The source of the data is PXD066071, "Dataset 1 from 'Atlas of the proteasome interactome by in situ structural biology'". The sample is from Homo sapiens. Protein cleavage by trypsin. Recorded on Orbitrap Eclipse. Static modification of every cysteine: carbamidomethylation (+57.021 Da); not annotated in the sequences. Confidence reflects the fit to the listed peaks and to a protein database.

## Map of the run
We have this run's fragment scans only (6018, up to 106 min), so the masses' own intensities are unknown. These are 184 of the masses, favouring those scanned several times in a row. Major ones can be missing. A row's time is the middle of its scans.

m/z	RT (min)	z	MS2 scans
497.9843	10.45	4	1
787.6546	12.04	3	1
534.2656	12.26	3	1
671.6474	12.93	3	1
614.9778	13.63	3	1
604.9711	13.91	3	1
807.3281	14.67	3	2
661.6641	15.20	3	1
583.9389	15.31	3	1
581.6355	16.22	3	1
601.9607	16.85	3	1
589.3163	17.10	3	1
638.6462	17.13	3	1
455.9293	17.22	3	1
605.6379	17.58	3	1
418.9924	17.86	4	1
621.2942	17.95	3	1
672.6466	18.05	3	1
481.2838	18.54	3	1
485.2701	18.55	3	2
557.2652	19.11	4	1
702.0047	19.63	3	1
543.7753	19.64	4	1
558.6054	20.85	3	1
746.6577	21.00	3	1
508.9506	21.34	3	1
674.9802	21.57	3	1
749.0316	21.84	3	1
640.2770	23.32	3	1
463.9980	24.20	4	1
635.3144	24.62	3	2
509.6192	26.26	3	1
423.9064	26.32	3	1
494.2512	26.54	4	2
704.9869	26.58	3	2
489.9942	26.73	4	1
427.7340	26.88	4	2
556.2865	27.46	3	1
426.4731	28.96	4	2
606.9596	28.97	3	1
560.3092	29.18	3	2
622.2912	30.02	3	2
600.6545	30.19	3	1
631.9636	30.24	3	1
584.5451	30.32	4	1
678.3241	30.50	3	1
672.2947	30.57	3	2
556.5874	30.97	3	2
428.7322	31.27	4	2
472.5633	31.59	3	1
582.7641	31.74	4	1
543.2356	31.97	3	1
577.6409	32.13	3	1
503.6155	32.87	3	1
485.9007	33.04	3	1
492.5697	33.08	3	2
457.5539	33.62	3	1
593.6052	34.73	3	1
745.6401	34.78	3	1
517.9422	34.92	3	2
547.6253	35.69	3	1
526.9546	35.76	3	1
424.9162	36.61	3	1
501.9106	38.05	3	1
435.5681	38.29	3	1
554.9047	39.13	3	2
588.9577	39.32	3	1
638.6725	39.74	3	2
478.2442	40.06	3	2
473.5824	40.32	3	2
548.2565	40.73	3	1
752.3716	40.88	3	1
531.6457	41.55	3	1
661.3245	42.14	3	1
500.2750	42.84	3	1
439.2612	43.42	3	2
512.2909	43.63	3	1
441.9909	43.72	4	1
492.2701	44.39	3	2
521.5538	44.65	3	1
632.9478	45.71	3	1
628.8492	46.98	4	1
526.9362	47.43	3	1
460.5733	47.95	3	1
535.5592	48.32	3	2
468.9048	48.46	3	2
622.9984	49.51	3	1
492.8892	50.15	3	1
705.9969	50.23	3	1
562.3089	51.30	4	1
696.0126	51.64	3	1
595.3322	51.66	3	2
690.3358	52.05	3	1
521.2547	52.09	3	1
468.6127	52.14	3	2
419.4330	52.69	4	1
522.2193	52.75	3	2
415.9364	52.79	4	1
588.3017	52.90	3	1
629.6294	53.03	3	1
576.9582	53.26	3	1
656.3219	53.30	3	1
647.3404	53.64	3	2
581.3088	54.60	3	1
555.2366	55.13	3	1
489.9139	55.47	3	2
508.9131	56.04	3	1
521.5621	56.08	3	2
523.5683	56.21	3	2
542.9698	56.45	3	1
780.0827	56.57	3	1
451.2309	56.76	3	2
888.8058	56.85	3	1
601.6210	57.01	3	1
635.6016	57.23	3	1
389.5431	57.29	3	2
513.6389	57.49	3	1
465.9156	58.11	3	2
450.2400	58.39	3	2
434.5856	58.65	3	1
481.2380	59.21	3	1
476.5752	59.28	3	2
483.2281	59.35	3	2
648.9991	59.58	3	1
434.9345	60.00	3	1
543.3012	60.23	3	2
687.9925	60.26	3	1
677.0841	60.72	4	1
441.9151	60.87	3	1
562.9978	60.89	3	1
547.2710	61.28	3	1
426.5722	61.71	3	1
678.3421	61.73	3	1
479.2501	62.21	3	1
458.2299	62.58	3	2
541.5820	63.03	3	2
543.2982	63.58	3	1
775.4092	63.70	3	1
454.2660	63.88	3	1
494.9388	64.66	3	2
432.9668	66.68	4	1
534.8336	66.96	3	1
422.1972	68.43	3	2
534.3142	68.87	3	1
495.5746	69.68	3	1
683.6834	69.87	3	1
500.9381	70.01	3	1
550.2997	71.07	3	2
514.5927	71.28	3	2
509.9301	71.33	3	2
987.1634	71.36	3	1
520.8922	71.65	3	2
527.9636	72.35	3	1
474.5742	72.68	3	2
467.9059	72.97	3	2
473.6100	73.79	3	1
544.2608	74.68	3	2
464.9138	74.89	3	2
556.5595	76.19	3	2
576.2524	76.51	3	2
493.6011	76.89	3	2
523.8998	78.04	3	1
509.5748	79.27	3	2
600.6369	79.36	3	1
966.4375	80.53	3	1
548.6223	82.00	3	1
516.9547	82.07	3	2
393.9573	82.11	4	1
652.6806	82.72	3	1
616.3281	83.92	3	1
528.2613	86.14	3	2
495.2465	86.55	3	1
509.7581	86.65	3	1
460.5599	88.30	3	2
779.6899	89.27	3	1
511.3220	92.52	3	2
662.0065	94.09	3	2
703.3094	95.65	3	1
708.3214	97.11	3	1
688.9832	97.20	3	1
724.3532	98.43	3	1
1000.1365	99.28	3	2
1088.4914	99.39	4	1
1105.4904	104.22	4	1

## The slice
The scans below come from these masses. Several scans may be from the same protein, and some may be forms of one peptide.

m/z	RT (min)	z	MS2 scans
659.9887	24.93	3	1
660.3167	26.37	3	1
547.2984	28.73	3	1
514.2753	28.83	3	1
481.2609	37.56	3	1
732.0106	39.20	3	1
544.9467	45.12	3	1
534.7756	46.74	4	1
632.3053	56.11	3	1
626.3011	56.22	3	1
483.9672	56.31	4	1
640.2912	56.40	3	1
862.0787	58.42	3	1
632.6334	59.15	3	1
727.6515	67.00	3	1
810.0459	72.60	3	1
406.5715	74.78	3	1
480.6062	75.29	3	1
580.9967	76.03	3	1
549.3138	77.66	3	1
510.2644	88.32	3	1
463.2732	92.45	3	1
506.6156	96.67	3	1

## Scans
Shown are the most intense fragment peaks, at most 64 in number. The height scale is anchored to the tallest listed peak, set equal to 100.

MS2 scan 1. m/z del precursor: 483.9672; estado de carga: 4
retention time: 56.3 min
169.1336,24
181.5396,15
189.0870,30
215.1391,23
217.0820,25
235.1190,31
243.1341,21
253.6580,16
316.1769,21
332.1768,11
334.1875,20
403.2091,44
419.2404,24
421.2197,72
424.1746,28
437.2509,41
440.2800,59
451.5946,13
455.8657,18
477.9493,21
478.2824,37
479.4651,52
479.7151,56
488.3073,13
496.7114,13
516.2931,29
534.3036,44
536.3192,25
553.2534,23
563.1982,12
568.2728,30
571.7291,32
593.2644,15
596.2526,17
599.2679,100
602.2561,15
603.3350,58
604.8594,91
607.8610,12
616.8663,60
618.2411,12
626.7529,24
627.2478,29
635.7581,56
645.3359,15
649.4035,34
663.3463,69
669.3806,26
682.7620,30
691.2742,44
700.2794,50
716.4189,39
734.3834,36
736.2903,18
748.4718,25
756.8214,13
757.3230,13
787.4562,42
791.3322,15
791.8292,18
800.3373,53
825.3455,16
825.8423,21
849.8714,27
Peaks accounted for: no ion series assigned
Best hit: none found

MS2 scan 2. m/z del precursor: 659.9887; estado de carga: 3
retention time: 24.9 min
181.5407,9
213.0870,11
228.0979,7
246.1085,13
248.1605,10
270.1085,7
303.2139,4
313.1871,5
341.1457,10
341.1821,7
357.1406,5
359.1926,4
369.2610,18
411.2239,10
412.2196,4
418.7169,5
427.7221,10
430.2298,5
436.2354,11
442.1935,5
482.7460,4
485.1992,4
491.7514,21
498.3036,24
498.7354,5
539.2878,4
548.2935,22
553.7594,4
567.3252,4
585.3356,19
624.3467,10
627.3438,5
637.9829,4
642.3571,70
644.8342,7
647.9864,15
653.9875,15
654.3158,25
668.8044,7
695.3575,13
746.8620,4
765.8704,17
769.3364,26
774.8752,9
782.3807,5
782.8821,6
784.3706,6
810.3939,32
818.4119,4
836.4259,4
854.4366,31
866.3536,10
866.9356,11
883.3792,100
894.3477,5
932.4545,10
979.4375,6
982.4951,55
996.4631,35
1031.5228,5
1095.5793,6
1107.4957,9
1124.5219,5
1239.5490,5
Peaks accounted for:
883.3792 y7
642.3571 b6
982.4951 b9
996.4631 y8
854.4366 b8
769.3364 y6
654.3158 y5
498.3036 b4
548.2935 b10++
491.7514 b9++
585.3356 b5
369.2610 b3
653.9875 parent-H2O+++
213.0870 internal PD
411.2239 y3
341.1457 internal PDQ
866.3536 y7-NH3
624.3467 b6-H2O
427.7221 b8++
248.1605 y2
1107.4957 y9-NH3
668.8044 y11++
270.1085 internal GPD
1095.5793 b10
784.3706 b14++
979.4375 y8-NH3
418.7169 b8-H2O++
498.7354 y8++
1124.5219 y9
442.1935 y7++
1239.5490 y10
357.1406 internal SGPD
553.7594 y9-H2O++
539.2878 b10-H2O++
836.4259 b8-H2O
567.3252 b5-H2O
482.7460 b9-H2O++
Best hit: RVIESGPDQLNDNEYTK - 0.99

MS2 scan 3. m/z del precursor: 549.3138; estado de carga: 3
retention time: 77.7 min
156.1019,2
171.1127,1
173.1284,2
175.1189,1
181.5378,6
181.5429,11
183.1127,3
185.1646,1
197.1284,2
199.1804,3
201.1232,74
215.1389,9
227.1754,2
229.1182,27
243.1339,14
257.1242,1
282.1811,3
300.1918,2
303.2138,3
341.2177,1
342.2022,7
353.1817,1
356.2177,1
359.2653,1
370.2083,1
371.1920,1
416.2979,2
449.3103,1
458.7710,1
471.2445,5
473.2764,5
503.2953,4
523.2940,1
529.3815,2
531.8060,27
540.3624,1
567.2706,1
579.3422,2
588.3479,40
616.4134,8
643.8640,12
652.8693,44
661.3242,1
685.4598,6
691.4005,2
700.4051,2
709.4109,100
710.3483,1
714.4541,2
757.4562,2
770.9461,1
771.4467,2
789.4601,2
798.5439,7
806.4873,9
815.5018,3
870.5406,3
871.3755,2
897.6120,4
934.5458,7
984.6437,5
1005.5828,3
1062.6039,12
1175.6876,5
Peaks accounted for:
709.4109 y12++
201.1232 a2
652.8693 y11++
588.3479 y10++
531.8060 y9++
229.1182 b2
243.1339 internal LE
1062.6039 y9
643.8640 y11-H2O++
806.4873 y6
215.1389 internal LE-CO
616.4134 y5
342.2022 b3
934.5458 y7
473.2764 y12+++
471.2445 b4
1175.6876 y10
503.2953 y8++
1005.5828 y8
199.1804 internal IL-CO
303.2138 y2
529.3815 y4
700.4051 y12-H2O++
579.3422 y10-H2O++
416.2979 y3
227.1754 internal IL
789.4601 y6-NH3
356.2177 internal ILE
523.2940 y9-NH3++
171.1127 internal IG
458.7710 y7-H2O++
371.1920 internal EIGA
370.2083 internal IGAQ
257.1242 internal GAQ
Best hit: DILEIGAQW(kyn)SILRK - 0.90

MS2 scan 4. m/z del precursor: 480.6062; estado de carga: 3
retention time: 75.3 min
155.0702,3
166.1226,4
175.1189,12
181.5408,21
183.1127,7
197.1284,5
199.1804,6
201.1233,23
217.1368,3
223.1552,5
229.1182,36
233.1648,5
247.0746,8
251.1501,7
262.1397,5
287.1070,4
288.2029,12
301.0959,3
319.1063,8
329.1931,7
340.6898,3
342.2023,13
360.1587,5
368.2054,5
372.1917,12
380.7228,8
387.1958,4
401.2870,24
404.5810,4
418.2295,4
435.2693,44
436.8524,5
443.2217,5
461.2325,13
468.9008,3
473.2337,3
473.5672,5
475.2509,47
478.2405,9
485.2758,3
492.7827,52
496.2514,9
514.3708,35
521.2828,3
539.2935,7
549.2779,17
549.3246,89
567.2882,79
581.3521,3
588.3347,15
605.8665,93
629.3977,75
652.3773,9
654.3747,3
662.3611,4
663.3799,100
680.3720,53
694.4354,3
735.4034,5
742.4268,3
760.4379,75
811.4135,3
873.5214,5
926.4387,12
Peaks accounted for:
567.2882 b6
629.3977 y5
760.4379 y6
680.3720 b7
514.3708 y4
401.2870 y3
549.2779 b6-H2O
342.2023 internal DLL
288.2029 y2
926.4387 b9
175.1189 y1
478.2405 b5-H2O
652.3773 a7
496.2514 b5
380.7228 y6++
539.2935 a6
251.1501 b2
223.1552 a2
360.1587 internal IMD
873.5214 y7
662.3611 b7-H2O
811.4135 b8
742.4268 y6-H2O
340.6898 b7++
Best hit: HIGTSAIMDLLLR - 0.70; else HIGTSALMDLLLR - 0.25
The sequence fits with Ile and with Leu.

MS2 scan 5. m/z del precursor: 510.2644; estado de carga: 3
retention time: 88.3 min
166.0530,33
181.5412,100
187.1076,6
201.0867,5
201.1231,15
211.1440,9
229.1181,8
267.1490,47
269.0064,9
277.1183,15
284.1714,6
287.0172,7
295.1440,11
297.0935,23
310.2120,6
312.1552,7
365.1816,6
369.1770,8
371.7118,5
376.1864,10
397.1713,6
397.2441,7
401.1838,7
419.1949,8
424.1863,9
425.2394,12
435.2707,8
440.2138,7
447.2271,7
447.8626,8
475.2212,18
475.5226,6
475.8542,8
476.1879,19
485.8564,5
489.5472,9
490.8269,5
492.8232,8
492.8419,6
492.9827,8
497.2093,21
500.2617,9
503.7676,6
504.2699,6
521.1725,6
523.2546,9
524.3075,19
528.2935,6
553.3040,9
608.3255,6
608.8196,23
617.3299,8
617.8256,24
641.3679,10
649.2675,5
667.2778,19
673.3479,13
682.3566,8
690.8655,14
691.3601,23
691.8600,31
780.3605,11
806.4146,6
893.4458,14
Peaks accounted for:
267.1490 a2
691.8600 y11++ iso1
617.8256 y10++
691.3601 y11++
608.8196 y10-H2O++
667.2778 y5
893.4458 y7
295.1440 b2
780.3605 y6
376.1864 internal FEV
553.3040 y9++
424.1863 b3
523.2546 b4
682.3566 y11-H2O++
447.2271 y7++
284.1714 y2
521.1725 internal D(al)PFH
528.2935 y4
504.2699 y8++ iso1
503.7676 y8++
649.2675 y5-H2O
Best hit: FFEVILIDPFHK plus an aluminium ion in place of three protons (+23.958 Da), site not determined - 0.90

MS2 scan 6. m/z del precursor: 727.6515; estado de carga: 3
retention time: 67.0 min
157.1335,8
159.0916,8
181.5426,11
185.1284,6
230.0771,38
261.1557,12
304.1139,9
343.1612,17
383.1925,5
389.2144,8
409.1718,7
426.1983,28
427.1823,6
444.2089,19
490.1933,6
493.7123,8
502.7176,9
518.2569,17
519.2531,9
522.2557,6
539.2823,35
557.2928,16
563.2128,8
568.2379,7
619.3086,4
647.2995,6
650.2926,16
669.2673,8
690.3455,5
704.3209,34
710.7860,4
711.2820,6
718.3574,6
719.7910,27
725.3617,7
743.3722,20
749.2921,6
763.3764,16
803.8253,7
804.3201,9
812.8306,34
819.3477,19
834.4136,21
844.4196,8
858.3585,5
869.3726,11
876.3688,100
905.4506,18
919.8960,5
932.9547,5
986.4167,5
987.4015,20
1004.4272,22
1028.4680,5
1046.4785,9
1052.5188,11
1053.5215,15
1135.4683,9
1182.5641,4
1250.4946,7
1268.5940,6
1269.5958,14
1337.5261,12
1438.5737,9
Peaks accounted for:
876.3688 y8
230.0771 b2
539.2823 b5-H2O
704.3209 y6
812.8306 y14++
426.1983 b4-H2O
719.7910 y13++
1004.4272 y9
987.4015 y9-NH3
743.3722 b6
819.3477 y7
444.2089 b4
343.1612 b3
518.2569 y4
557.2928 b5
1337.5261 y12
261.1557 y2
869.3726 y15++
1135.4683 y10
1046.4785 b9
502.7176 y9++
304.1139 internal TSD
1438.5737 y13
804.3201 y14-NH3++
389.2144 y3
493.7123 y9-H2O++
669.2673 y12++
159.0916 Imm-W
844.4196 b7
568.2379 y10++
725.3617 b6-H2O
803.8253 y14-H2O++
1250.4946 y11
711.2820 y13-NH3++
490.1933 internal WTSD
647.2995 y5
427.1823 b4-NH3
919.8960 y16++
1028.4680 b9-H2O
858.3585 y8-H2O
986.4167 y9-H2O
710.7860 y13-H2O++
Best hit: DNLTLWTSDMQGDGEEQNK - 0.99

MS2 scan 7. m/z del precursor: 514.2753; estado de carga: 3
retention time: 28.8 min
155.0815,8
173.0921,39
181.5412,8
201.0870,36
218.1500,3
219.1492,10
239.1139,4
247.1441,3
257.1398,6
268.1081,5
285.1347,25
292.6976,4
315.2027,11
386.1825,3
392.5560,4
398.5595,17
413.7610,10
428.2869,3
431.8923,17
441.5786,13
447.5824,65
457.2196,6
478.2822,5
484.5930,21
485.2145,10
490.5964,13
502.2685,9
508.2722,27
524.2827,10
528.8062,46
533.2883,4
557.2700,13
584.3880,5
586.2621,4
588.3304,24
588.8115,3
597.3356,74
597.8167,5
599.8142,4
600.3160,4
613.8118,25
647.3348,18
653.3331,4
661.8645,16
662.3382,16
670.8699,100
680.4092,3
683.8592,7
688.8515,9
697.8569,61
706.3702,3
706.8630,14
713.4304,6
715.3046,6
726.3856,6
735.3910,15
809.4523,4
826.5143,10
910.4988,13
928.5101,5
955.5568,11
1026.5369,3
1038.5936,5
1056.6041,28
Peaks accounted for:
670.8699 y11++
597.3356 y10++
447.5824 y11+++
697.8569 b12++
528.8062 y9++
173.0921 a2
201.0870 b2
1056.6041 y9
508.2722 parent-H2O+++
613.8118 b10++
285.1347 internal FH
588.3304 y10-H2O++
398.5595 y10+++
662.3382 b11++
661.8645 y11-H2O++
735.3910 y12++
490.5964 y12+++
557.2700 b9++
955.5568 y8
315.2027 y3
485.2145 b4
826.5143 y7
413.7610 y7++
688.8515 b12-H2O++
457.2196 a4
726.3856 y12-H2O++
257.1398 internal FH-CO
713.4304 y6
715.3046 b6
478.2822 y8++
1038.5936 y9-H2O
584.3880 y5
239.1139 internal HT
586.2621 b5
653.3331 b11-H2O++
292.6976 y5++
218.1500 y2
428.2869 y4
386.1825 internal FHT
Best hit: AEFHTELERLPAK - 0.99

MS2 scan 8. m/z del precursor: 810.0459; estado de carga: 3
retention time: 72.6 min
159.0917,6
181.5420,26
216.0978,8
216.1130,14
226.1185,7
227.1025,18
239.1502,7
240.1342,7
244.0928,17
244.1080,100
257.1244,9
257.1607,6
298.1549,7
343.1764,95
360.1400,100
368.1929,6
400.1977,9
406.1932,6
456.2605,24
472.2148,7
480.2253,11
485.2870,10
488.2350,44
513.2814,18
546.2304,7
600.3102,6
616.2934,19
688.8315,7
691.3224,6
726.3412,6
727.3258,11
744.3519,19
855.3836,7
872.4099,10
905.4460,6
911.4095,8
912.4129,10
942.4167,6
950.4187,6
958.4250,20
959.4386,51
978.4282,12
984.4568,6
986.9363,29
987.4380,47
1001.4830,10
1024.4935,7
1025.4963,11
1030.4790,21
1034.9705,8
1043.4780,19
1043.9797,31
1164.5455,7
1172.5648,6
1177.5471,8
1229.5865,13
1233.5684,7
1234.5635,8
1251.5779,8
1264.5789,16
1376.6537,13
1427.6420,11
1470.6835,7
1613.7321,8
Peaks accounted for:
244.1080 b2
360.1400 y3
343.1764 b3
959.4386 y8
987.4380 y17++ iso1
488.2350 y4
1043.9797 y18++ iso1
986.9363 y17++
456.2605 b4
1030.4790 y9
958.4250 y16++
744.3519 y6
616.2934 y5
1043.4780 y18++
513.2814 b5
227.1025 internal PE
1264.5789 y11
216.1130 a2
978.4282 y17-NH3++
727.3258 y6-NH3
1427.6420 y12
480.2253 y8++
1001.4830 b9
872.4099 y7
485.2870 a5
257.1244 internal QQ
1177.5471 y10
1251.5779 b11
1234.5635 b11-H2O iso1
216.0978 internal SQ
1034.9705 y18-NH3++
1164.5455 b10
472.2148 internal SQQQ
1233.5684 b11-H2O
855.3836 y7-NH3
984.4568 b9-NH3
726.3412 y6-H2O
257.1607 internal QK
159.0917 Imm-W
942.4167 y8-NH3
Best hit: GWVLGPNNYYSFASQQQKPED - 0.99

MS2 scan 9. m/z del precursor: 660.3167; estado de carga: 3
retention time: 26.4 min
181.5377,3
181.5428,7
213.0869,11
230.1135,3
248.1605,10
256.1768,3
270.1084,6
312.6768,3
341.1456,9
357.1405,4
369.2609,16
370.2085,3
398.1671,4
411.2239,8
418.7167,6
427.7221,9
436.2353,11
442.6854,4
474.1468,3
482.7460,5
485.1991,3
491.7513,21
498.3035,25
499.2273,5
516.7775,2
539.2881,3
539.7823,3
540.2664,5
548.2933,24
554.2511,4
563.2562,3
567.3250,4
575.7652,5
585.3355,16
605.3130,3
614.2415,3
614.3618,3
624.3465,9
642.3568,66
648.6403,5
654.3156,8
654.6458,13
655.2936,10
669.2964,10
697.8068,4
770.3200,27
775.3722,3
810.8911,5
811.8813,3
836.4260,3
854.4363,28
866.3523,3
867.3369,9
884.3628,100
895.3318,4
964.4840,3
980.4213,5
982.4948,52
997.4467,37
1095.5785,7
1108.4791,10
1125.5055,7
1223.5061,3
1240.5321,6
Relative to scan 2, the neutral mass is about 0.98 Da heavier. Recurring here: that scan's b8, b8++, b9, b9++, b10, b10++, y2 and y3. Moved by the same mass, divided by the ion's charge: scan 2's y5 to 655.2936, y6 to 770.3200, y7 to 884.3628, y7++ to 442.6854, y8 to 997.4467.
Peaks accounted for:
884.3628 y7
642.3568 b6
982.4948 b9
997.4467 y8
854.4363 b8
770.3200 y6
498.3035 b4
548.2933 b10++
491.7513 b9++
369.2609 b3
585.3355 b5
654.6458 parent-NH3+++
213.0869 internal PD
1108.4791 y9-NH3
655.2936 y5
248.1605 y2
669.2964 y11++
341.1456 internal PDQ
427.7221 b8++
867.3369 y7-NH3
624.3465 b6-H2O
654.3156 parent-H2O+++
411.2239 y3
1125.5055 y9
1095.5785 b10
418.7167 b8-H2O++
1240.5321 y10
270.1084 internal GPD
499.2273 y8++
540.2664 y4
482.7460 b9-H2O++
980.4213 y8-NH3
357.1405 internal SGPD
697.8068 y12++
554.2511 y9-H2O++
442.6854 y7++
567.3250 b5-H2O
398.1671 internal GPDQ
866.3523 y7-H2O
539.2881 b10-H2O++
836.4260 b8-H2O
605.3130 b11++
312.6768 b6-H2O++
1223.5061 y10-NH3
964.4840 b9-H2O
370.2085 b7++
614.3618 a6
256.1768 b2
563.2562 y9++
474.1468 internal NDN(deam)E
539.7823 b10-NH3++
Best hit: RVIESGPDQLNDN(deam)EYTK - 0.98

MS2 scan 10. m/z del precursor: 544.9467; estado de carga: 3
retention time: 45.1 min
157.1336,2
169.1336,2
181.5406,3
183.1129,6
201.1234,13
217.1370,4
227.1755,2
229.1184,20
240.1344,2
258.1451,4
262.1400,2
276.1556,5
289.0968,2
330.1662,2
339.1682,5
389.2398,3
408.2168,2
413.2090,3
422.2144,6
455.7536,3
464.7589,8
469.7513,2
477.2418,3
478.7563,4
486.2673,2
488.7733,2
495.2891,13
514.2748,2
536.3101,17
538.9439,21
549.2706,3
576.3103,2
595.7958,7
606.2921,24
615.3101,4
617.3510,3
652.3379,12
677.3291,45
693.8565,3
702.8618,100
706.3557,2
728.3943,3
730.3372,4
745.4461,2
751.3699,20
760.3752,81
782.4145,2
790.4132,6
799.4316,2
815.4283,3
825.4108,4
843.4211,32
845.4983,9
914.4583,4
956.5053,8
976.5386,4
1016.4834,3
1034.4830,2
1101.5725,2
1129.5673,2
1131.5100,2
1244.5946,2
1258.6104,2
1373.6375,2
Peaks accounted for:
702.8618 y12++
760.3752 y13++
677.3291 y6
843.4211 b7
606.2921 y5
538.9439 parent-H2O+++
229.1184 b2
751.3699 y13-H2O++
201.1234 a2
652.3379 y11++
956.5053 b8
595.7958 y10++
422.2144 b7++
790.4132 y7
276.1556 y2
339.1682 y6++
825.4108 b7-H2O
478.7563 b8++
258.1451 y2-H2O
693.8565 y12-H2O++
413.2090 b7-H2O++
389.2398 y3
549.2706 y4
815.4283 a7
330.1662 b3
1244.5946 b11
289.0968 internal AGC
469.7513 b8-H2O++
486.2673 internal DTIR
514.2748 b9++
1034.4830 y9
Best hit: LDTIRDEIAGCIEK - 0.99

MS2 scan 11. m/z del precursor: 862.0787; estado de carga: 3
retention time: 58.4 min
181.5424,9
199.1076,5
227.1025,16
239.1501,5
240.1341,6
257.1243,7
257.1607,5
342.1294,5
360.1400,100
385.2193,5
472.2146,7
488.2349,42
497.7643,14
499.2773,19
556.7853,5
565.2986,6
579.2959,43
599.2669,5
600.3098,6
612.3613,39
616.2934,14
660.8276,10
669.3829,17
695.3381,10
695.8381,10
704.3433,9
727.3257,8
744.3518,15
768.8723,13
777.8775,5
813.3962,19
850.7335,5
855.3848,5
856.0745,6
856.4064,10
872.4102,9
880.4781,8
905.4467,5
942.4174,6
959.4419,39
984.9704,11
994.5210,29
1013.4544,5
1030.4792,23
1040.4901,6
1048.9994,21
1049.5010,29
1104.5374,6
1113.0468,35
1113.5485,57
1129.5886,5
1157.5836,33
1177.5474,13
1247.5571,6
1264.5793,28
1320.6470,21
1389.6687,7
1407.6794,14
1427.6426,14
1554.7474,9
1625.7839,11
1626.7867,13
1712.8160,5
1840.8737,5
Against scan 8, this peptide measures about 156.10 Da heavier. The peaks in common include scan 8's y5, y6, y7, y8, y9, y10, y11 and y12. Moved by the same mass: that scan's b3 to 499.2773 (b4 here), b4 to 612.3613 (b5 here), b5 to 669.3829 (b6 here), b9 to 1157.5836 (b10 here), b10 to 1320.6470 (b11 here).
Peaks accounted for:
360.1400 y3
1113.5485 b19++ iso1
579.2959 b10++
488.2349 y4
959.4419 y8
612.3613 b5
1113.0468 b19++
1157.5836 b10
1049.5010 b18++ iso1
994.5210 b9
1264.5793 y11
1030.4792 y9
1320.6470 b11
1048.9994 b18++
499.2773 b4
813.3962 b14++
669.3829 b6
227.1025 internal PE
744.3518 y6
1407.6794 b12
1427.6426 y12
616.2934 y5
497.7643 b9++
1626.7867 b14 iso1
1177.5474 y10
768.8723 b13-H2O++
1625.7839 b14
984.9704 b17++
856.4064 parent-NH3+++
660.8276 b11++
695.8381 b12-H2O++ iso1
695.3381 b12-H2O++
1554.7474 b13
704.3433 b12++
872.4102 y7
880.4781 b8
727.3257 y6-NH3
1389.6687 b12-H2O
472.2146 internal SQQQ
257.1243 internal QQ
942.4174 y8-NH3
1247.5571 y11-NH3
1040.4901 b18-NH3++
1104.5374 b19-NH3++
856.0745 parent-H2O+++
855.3848 y7-NH3
1129.5886 a10
1840.8737 b16
385.2193 internal QQK
257.1607 internal QK
1013.4544 y9-NH3
1712.8160 b15
599.2669 y5-NH3
342.1294 y3-H2O
199.1076 internal PE-CO
777.8775 b13++
Best hit: RGWVLGPNNYYSFASQQQKPED - 0.99

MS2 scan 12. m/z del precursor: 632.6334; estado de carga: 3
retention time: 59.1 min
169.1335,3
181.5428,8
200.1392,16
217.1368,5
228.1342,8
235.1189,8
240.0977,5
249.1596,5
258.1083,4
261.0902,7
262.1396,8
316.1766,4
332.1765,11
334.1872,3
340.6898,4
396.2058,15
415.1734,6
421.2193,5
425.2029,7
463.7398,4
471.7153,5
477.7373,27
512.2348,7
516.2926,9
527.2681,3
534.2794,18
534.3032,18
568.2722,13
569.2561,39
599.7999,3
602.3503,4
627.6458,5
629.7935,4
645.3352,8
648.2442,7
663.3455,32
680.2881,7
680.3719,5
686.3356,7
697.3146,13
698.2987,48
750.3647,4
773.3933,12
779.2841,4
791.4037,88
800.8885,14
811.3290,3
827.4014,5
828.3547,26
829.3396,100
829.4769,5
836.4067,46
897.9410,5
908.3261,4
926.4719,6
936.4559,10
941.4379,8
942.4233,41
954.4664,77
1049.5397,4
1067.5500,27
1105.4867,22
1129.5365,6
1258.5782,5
Peaks accounted for:
829.3396 y7
791.4037 b7
954.4664 b8
698.2987 y6
942.4233 y8
569.2561 y5
663.3455 b6
477.7373 b8++
1067.5500 b9
1105.4867 y9
534.2794 b9++
534.3032 b5
396.2058 b7++
773.3933 b7-H2O
332.1765 b6++
936.4559 b8-H2O
516.2926 b5-H2O
235.1189 b2
645.3352 b6-H2O
262.1396 y2
425.2029 y3
261.0902 internal ME
680.2881 y6-H2O
512.2348 y4
415.1734 y7++
926.4719 a8
421.2193 b4
471.7153 y8++
240.0977 internal EQ-H2O
1049.5397 b9-H2O
316.1766 b3-H2O
258.1083 internal EQ
334.1872 b3
811.3290 y7-H2O
599.7999 b10++
Best hit: HPVSLEQYLMEGSYN(deam)K - 0.99

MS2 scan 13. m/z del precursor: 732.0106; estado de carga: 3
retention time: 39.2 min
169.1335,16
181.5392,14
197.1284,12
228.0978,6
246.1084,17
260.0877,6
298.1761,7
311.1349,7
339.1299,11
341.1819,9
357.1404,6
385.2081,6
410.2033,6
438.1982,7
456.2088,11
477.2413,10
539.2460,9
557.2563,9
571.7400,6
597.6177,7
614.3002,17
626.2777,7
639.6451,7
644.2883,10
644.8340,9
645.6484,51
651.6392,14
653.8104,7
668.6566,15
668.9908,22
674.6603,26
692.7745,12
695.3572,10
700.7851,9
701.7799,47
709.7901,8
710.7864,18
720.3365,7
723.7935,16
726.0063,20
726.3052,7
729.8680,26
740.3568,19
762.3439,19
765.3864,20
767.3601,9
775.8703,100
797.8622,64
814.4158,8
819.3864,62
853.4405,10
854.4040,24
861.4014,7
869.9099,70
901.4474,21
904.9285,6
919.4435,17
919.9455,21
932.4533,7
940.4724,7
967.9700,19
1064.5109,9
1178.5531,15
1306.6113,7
Peaks accounted for:
775.8703 y13++
869.9099 y15++
819.3864 y14++
645.6484 y17+++
674.6603 y18+++
901.4474 y8
919.9455 y16++ iso1
726.0063 parent-H2O+++
967.9700 y17++
614.3002 y5
919.4435 y16++
169.1335 internal PV-CO
1178.5531 y10
197.1284 internal PV
456.2088 b5
339.1299 b4-H2O
477.2413 y4
644.2883 b7
1064.5109 y9
767.3601 y13-NH3++
539.2460 b6-H2O
557.2563 b6
814.4158 y7
653.8104 y11++
861.4014 y15-NH3++
1306.6113 y11
626.2777 b7-H2O
438.1982 b5-H2O
298.1761 internal PVT
357.1404 b4
260.0877 b3
385.2081 internal SPVT
Best hit: GDSPVTSPFQNYSSIHSQSR - 0.99

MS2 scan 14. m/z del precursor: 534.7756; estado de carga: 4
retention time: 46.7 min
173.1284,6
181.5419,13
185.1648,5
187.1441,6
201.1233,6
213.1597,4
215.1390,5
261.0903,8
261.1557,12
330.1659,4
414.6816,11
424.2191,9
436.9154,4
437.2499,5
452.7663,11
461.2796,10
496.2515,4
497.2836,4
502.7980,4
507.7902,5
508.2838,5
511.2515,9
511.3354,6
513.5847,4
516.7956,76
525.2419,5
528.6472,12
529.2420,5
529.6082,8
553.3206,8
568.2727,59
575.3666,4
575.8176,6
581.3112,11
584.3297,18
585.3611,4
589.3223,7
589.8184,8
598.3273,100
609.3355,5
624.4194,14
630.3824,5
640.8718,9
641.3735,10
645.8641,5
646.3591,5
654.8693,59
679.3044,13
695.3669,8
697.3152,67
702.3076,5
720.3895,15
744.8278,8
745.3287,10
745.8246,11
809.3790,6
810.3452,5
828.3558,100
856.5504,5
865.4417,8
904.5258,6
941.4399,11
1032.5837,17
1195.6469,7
Peaks accounted for:
828.3558 y7
598.3273 b10++
516.7956 b9++
697.3152 y6
654.8693 b11++
568.2727 y5
1032.5837 b9
720.3895 b12++
679.3044 y6-H2O
261.1557 y2
941.4399 y8
452.7663 b8++
414.6816 y7++
424.2191 y3
511.2515 y4
589.8184 b10-NH3++
261.0903 internal ME
1195.6469 b10
589.3223 b10-H2O++
173.1284 internal SL-CO
201.1233 internal SL
904.5258 b8
508.2838 b9-NH3++
810.3452 y7-H2O
646.3591 b11-NH3++
645.8641 b11-H2O++
437.2499 b11+++ iso1
507.7902 b9-H2O++
330.1659 internal SLE
575.3666 b5
436.9154 b11+++
Best hit: IKHPVSLEQYLMEGSYNK - 0.99

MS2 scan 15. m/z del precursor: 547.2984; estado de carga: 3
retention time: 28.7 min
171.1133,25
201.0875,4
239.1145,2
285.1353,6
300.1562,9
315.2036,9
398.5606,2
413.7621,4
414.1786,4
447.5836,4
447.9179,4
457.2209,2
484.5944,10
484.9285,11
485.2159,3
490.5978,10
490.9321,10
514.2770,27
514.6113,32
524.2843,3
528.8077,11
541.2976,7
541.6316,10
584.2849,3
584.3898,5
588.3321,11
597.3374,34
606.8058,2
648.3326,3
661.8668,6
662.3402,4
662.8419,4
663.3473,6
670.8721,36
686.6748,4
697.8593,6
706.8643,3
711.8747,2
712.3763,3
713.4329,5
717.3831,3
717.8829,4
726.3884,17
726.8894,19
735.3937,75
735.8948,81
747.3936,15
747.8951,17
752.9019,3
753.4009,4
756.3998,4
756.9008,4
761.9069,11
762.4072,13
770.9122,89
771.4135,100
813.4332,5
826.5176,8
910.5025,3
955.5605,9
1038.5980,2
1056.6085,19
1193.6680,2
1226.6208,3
Relative to scan 7, this peptide measures about 99.07 Da heavier. The peaks in common include that scan's y8, y9, y9++, y10++, y11++, y11+++, y12++ and y12+++. Shifted by that mass, divided by the ion's charge: that scan's b2 to 300.1562 (b3 here), b4 to 584.2849 (b5 here), b9++ to 606.8058 (b10++ here), b10++ to 663.3473 (b11++ here), b11++ to 711.8747 (b12++ here).
Peaks accounted for:
771.4135 y13++ iso1
770.9122 y13++
735.8948 y12++ iso1
735.3937 y12++
670.8721 y11++
597.3374 y10++
514.6113 y13+++ iso1
514.2770 y13+++
171.1133 b2
1056.6085 y9
726.8894 y12-H2O++ iso1
726.3884 y12-H2O++
747.8951 b13++ iso1
747.3936 b13++
762.4072 y13-H2O++ iso1
528.8077 y9++
588.3321 y10-H2O++
761.9069 y13-H2O++
490.9321 y12+++ iso1
541.6316 parent-H2O+++ iso1
490.5978 y12+++
955.5605 y8
300.1562 b3
315.2036 y3
826.5176 y7
541.2976 parent-H2O+++
661.8668 y11-H2O++
285.1353 internal FH
663.3473 b11++
713.4329 y6
584.3898 y5
414.1786 internal EFH
447.9179 y11+++ iso1
201.0875 internal AE
447.5836 y11+++
413.7621 y7++
485.2159 internal AEFH
584.2849 b5
712.3763 b12++ iso1
606.8058 b10++
1038.5980 y9-H2O
239.1145 internal HT
711.8747 b12++
1193.6680 y10
Best hit: VAEFHTELERLPAK - 0.99

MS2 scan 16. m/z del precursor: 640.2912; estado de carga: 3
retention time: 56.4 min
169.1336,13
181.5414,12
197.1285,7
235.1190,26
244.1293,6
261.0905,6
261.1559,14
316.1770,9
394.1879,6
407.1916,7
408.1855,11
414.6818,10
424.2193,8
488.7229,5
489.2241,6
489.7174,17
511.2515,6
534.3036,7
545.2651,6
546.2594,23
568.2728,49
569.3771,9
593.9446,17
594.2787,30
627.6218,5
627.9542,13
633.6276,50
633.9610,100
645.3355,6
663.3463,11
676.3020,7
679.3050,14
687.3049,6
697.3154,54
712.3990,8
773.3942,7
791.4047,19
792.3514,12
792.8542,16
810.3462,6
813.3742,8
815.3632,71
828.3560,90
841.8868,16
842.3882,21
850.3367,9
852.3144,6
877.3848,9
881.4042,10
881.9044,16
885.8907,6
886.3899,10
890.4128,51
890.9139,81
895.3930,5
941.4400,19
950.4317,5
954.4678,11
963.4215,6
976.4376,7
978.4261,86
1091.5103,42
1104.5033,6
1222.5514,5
Relative to scan 14, this peptide measures about 217.22 Da lighter. Shared peaks include that scan's y2, y3, y4, y5, y6, y7, y7++ and y8. Shifted by that mass, divided by the ion's charge: that scan's b8 to 687.3049 (b6 here), b9 to 815.3632 (b7 here), b9++ to 408.1855 (b7++ here), b10 to 978.4261 (b8 here), b10++ to 489.7174 (b8++ here).
Peaks accounted for:
828.3560 y7
978.4261 b8
815.3632 b7
697.3154 y6
568.2728 y5
1091.5103 b9
235.1190 b2
546.2594 b9++
941.4400 y8
489.7174 b8++
261.1559 y2
679.3050 y6-H2O
169.1336 internal PV-CO
408.1855 b7++
414.6818 y7++
316.1770 b3-H2O
424.2193 y3
407.1916 y3-NH3
676.3020 b11++
197.1285 internal PV
534.3036 b5
810.3462 y7-H2O
1104.5033 y9
244.1293 y2-NH3
511.2515 y4
261.0905 internal ME
687.3049 b6
1222.5514 b10
950.4317 a8
Best hit: HPVSLEQYLMEGSYNK + an aluminium ion in place of three protons (+23.958 Da) (site open) - 0.90

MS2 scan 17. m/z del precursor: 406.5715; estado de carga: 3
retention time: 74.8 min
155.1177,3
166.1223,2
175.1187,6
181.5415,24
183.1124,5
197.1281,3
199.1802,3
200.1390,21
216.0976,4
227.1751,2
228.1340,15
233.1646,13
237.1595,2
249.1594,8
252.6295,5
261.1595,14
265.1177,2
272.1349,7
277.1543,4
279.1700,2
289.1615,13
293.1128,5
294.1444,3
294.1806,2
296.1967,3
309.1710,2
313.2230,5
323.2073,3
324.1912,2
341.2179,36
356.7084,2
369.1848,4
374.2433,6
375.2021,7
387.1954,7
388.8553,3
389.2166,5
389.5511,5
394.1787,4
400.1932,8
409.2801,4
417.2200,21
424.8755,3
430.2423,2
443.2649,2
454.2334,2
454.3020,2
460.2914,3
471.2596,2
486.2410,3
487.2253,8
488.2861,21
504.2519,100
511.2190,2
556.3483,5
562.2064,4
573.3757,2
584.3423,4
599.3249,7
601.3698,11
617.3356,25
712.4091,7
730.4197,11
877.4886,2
Peaks accounted for:
504.2519 y4
341.2179 b3
617.3356 y5
417.2200 y3
200.1390 a2
488.2861 b4
228.1340 b2
261.1595 internal LF
233.1646 internal LF-CO
289.1615 y2
730.4197 y6
601.3698 b5
400.1932 y3-NH3
487.2253 y4-NH3
599.3249 y5-H2O
272.1349 y2-NH3
712.4091 y6-H2O
175.1187 y1
374.2433 internal LLF
252.6295 y4++
313.2230 a3
216.0976 internal SQ
584.3423 b5-NH3
460.2914 a4
199.1802 internal LL-CO
323.2073 b3-H2O
486.2410 y4-H2O
430.2423 y7-H2O++
573.3757 a5
877.4886 y7
309.1710 y5++
324.1912 b3-NH3
227.1751 internal LL
356.7084 y6-H2O++
471.2596 b4-NH3
Best hit: NLLFLLSQNR - 0.99

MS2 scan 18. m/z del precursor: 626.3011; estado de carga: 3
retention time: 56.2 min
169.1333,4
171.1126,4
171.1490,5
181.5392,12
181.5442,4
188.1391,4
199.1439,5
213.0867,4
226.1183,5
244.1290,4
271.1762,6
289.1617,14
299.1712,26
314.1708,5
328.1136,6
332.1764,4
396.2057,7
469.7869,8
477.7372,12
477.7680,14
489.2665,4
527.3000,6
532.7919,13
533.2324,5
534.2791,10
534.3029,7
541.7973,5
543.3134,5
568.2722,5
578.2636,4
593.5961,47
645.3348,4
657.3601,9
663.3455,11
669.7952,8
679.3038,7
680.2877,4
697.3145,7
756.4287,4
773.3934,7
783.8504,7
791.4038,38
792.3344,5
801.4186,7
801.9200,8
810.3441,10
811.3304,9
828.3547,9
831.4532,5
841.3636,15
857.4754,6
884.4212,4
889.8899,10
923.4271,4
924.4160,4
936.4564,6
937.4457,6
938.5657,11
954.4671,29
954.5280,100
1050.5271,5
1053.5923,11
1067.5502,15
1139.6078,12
Peaks accounted for: no ion series assigned
Best hit: unidentified

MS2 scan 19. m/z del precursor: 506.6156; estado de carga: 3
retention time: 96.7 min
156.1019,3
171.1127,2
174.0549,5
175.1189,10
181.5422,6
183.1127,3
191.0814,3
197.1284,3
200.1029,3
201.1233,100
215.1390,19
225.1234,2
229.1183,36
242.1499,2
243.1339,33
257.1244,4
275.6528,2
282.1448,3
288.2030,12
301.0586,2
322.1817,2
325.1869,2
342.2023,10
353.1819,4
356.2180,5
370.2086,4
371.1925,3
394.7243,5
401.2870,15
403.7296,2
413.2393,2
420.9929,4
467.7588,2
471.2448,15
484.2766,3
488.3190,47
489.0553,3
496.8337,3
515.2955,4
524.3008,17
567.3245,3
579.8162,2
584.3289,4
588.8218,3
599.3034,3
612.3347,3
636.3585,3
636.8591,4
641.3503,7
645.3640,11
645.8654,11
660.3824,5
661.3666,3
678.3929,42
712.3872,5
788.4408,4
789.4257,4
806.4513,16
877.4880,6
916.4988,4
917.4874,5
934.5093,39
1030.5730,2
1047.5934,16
Compared with scan 3, the neutral mass is about 128.09 Da lighter. The peaks in common include scan 3's b2, b3 and b4. Moved by the same mass: scan 3's y2 to 175.1189 (y1 here), y3 to 288.2030 (y2 here), y4 to 401.2870 (y3 here), y5 to 488.3190 (y4 here), y6 to 678.3929 (y5 here).
Peaks accounted for:
201.1233 a2
488.3190 y4
678.3929 y5
934.5093 y8
229.1183 b2
243.1339 internal LE
215.1390 internal LE-CO
524.3008 y9++
1047.5934 y9
806.4513 y6
401.2870 y3
471.2448 b4
288.2030 y2
645.8654 y11++ iso1
645.3640 y11++
342.2023 b3
175.1189 y1
641.3503 b6
877.4880 y7
394.7243 y6-H2O++
917.4874 y8-NH3
356.2180 internal ILE
712.3872 b7
660.3824 y5-H2O
916.4988 y8-H2O
789.4257 y6-NH3
370.2086 internal IGAQ
515.2955 y9-H2O++
788.4408 y6-H2O
257.1244 internal GAQ
636.8591 y11-H2O++ iso1
584.3289 b5
636.3585 y11-H2O++
661.3666 y5-NH3
371.1925 internal EIGA
588.8218 y10++
200.1029 internal AQ
242.1499 internal IGA
1030.5730 y9-NH3
413.2393 internal LEIG
403.7296 y6++
171.1127 internal IG
579.8162 y10-H2O++
467.7588 y8++
225.1234 internal LE-H2O
Best hit: DILEIGAQW(kyn)SILR - 0.90

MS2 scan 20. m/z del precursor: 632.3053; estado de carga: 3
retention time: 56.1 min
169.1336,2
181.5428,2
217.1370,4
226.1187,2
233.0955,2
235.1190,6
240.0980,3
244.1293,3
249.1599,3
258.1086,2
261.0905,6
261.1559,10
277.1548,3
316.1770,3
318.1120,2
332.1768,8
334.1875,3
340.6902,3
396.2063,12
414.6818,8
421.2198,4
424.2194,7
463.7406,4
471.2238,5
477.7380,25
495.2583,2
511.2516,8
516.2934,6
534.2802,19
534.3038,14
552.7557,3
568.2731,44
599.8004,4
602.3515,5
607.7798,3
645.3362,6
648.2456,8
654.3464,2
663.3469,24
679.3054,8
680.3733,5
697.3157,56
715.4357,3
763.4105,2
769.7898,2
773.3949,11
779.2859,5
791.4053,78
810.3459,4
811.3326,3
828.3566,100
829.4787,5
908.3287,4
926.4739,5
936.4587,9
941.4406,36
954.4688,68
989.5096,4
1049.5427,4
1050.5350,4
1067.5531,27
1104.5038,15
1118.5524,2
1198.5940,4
Against scan 12, this peptide measures about 0.98 Da lighter. The peaks in common include that scan's b6++, b7, b7++, b8, b8++, b9, b9++ and b10++. Shifted by that mass: that scan's y2 to 261.1559, y3 to 424.2194, y4 to 511.2516, y5 to 568.2731, y6 to 697.3157.
Peaks accounted for:
828.3566 y7
791.4053 b7
954.4688 b8
697.3157 y6
568.2731 y5
941.4406 y8
1067.5531 b9
477.7380 b8++
663.3469 b6
534.2802 b9++
1104.5038 y9
534.3038 b5
396.2063 b7++
773.3949 b7-H2O
261.1559 y2
936.4587 b8-H2O
332.1768 b6++
414.6818 y7++
511.2516 y4
679.3054 y6-H2O
424.2194 y3
261.0905 internal ME
645.3362 b6-H2O
516.2934 b5-H2O
235.1190 b2
471.2238 y8++
926.4739 a8
599.8004 b10++
1198.5940 b10
1050.5350 b9-NH3
810.3459 y7-H2O
1049.5427 b9-H2O
421.2198 b4
249.1599 internal YL-CO
316.1770 b3-H2O
607.7798 y10-H2O++
244.1293 y2-NH3
552.7557 y9++
334.1875 b3
811.3326 y7-NH3
277.1548 internal YL
240.0980 internal EQ-H2O
258.1086 internal EQ
763.4105 a7
318.1120 internal MEG
654.3464 internal PVSLEQ
233.0955 internal ME-CO
Best hit: HPVSLEQYLMEGSYNK - 0.99

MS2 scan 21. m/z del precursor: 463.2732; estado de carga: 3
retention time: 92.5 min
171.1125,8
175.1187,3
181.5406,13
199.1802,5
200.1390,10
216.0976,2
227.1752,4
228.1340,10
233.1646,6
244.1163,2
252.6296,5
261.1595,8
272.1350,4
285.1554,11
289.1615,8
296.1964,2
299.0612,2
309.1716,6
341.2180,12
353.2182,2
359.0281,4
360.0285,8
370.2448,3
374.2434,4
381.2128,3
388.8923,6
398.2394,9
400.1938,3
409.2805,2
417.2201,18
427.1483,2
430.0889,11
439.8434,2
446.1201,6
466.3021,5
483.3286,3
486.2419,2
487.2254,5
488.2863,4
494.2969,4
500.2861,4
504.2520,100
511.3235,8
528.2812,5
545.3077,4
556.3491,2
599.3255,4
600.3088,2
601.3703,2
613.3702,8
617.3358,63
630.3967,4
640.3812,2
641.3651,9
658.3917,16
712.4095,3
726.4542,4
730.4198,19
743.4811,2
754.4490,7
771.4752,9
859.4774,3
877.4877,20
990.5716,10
Compared with scan 17, this peptide measures about 170.11 Da heavier. The peaks in common include that scan's y2, y3, y4, y4++, y5, y5++, y6 and y7. Shifted by that mass: scan 17's b2 to 398.2394 (b4 here), b3 to 511.3235 (b5 here), b4 to 658.3917 (b6 here), b5 to 771.4752 (b7 here).
Peaks accounted for:
504.2520 y4
617.3358 y5
877.4877 y7
730.4198 y6
417.2201 y3
658.3917 b6
341.2180 internal LNL
285.1554 b3
200.1390 internal LN-CO
990.5716 y8
228.1340 internal LN
641.3651 b6-NH3
398.2394 b4
771.4752 b7
171.1125 b2
511.3235 b5
289.1615 y2
261.1595 internal LF
754.4490 b7-NH3
233.1646 internal LF-CO
309.1716 y5++
252.6296 y4++
487.2254 y4-NH3
199.1802 internal LL-CO
630.3967 a6
599.3255 y5-H2O
488.2863 internal NLLF
227.1752 internal LL
494.2969 b5-NH3
272.1350 y2-NH3
374.2434 internal LLF
175.1187 y1
400.1938 y3-NH3
370.2448 a4
483.3286 a5
859.4774 y7-H2O
712.4095 y6-H2O
381.2128 b4-NH3
486.2419 y4-H2O
244.1163 y4-NH3++
640.3812 b6-H2O
743.4811 a7
216.0976 internal SQ
600.3088 y5-NH3
Best hit: GLNLLFLLSQNR - 0.99

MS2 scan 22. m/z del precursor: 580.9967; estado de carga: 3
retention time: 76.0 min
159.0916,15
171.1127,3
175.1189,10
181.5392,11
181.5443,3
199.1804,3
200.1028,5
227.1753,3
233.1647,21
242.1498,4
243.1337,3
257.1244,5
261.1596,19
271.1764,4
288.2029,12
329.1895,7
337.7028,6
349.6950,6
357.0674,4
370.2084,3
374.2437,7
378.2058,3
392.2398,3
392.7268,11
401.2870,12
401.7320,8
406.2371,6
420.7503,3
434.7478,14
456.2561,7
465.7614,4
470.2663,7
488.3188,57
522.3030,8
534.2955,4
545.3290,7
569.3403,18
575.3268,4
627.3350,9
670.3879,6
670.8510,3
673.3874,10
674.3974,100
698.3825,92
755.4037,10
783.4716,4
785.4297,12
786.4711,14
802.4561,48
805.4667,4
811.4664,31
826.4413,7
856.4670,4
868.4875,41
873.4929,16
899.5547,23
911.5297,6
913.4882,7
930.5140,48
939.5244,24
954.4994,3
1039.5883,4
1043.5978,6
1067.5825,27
Relative to scan 19, this peptide measures about 223.14 Da heavier. The peaks in common include that scan's y1, y2, y3 and y4.
Peaks accounted for:
674.3974 y5
698.3825 b6
488.3188 y4
930.5140 y8
802.4561 y6
868.4875 b8
811.4664 b7
1067.5825 b10
939.5244 b9
569.3403 b5
873.4929 y7
159.0916 Imm-W
434.7478 b8++
785.4297 y6-NH3
401.2870 y3
288.2029 y2
392.7268 y6-H2O++
175.1189 y1
627.3350 b11++
401.7320 y6++
522.3030 y9++
913.4882 y8-NH3
456.2561 b4
470.2663 b9++
329.1895 y5-NH3++
1043.5978 y9
670.3879 a6
911.5297 a9
337.7028 y5++
406.2371 b7++
349.6950 b6++
200.1028 internal AQ
257.1244 internal GAQ
783.4716 a7
271.1764 y2-NH3
534.2955 b10++
575.3268 parent-NH3+++
242.1498 internal IGA
1039.5883 a10
856.4670 y7-NH3
465.7614 y8++
227.1753 internal IL
370.2084 internal IGAQ
171.1127 internal IG
199.1804 internal IL-CO
670.8510 b12++
243.1337 internal LE
Best hit: ARDILEIGAQWSILR - 0.99

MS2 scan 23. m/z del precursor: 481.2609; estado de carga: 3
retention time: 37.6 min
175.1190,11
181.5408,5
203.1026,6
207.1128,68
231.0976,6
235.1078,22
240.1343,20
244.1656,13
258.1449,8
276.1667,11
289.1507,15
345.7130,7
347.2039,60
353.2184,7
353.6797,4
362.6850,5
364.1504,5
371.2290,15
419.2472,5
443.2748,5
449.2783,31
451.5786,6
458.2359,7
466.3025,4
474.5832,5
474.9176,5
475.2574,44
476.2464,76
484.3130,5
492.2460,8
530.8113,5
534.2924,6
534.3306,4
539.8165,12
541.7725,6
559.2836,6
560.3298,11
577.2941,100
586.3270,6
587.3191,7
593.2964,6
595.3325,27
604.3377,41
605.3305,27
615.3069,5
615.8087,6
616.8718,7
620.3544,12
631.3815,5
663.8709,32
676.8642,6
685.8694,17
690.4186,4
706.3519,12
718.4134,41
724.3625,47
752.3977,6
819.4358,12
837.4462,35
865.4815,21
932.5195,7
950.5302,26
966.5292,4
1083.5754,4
Peaks accounted for:
577.2941 y5
476.2464 y4
207.1128 a2
347.2039 y3
724.3625 y6
475.2574 parent-H2O+++
718.4134 b6
604.3377 y10++
837.4462 y7
595.3325 y10-H2O++
605.3305 b5
950.5302 y8
235.1078 b2
865.4815 b7
240.1343 internal EK-H2O
685.8694 y11++
289.1507 y5++
371.2290 internal EKI
539.8165 y9++
706.3519 y6-H2O
819.4358 y7-H2O
276.1667 y2
175.1190 y1
492.2460 b4
258.1449 internal EK
458.2359 y4-H2O
932.5195 y8-H2O
587.3191 b5-H2O
353.2184 internal EKI-H2O
231.0976 internal TE
559.2836 y5-H2O
203.1026 internal TE-CO
534.2924 internal YEKI
676.8642 y11-H2O++
364.1504 b3
484.3130 internal EKIL
362.6850 y6++
530.8113 y9-H2O++
353.6797 y6-H2O++
690.4186 a6
966.5292 b8
Best hit: AYEKILFTEATR - 0.99

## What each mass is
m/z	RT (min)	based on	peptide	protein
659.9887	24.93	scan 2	RVIESGPDQLNDNEYTK	PDP1
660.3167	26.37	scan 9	RVIESGPDQLNDN(deam)EYTK	PDP1
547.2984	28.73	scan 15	VAEFHTELERLPAK	PSMD8
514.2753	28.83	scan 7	AEFHTELERLPAK	PSMD8
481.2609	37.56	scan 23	AYEKILFTEATR	PSMD8
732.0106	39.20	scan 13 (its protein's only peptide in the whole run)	GDSPVTSPFQNYSSIHSQSR	ANAPC1 (rests on one peptide)
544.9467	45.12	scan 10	LDTIRDEIAGCIEK	PSMD8
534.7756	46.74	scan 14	IKHPVSLEQYLMEGSYNK	PSMD8
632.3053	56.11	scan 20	HPVSLEQYLMEGSYNK	PSMD8
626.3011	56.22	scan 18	unknown	-
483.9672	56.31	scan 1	unknown	-
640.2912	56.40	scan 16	HPVSLEQYLMEGSYNK and an aluminium ion in place of three protons (+23.958 Da), position not fixed by the fragments	PSMD8
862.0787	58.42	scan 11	RGWVLGPNNYYSFASQQQKPED	PSMD8
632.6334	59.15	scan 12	HPVSLEQYLMEGSYN(deam)K	PSMD8
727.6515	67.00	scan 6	DNLTLWTSDMQGDGEEQNK	YWHAE
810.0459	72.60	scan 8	GWVLGPNNYYSFASQQQKPED	PSMD8
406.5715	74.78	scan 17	NLLFLLSQNR	PSMD8
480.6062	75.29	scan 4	HIGTSAIMDLLLR (I or L uncertain)	PPP6R3 (or a close relative)
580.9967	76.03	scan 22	ARDILEIGAQWSILR	PSMD8
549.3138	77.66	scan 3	DILEIGAQW(kyn)SILRK	PSMD8
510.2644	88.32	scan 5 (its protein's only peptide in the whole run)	FFEVILIDPFHK with an aluminium ion in place of three protons (+23.958 Da) (unlocalised)	RPL15 (rests on one peptide)
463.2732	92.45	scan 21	GLNLLFLLSQNR	PSMD8
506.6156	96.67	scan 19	DILEIGAQW(kyn)SILR	PSMD8

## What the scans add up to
- Scans 3, 7, 8, 10, 11, 12, 14, 15, 16, 17, 19, 20, 21, 22 and 23: 13 peptides of 26S proteasome non-ATPase regulatory subunit 8 (PSMD8, P48556). These scans cover residues 144-159, 193-218, 226-243, 264-289 and 306-327 of its 350 residues.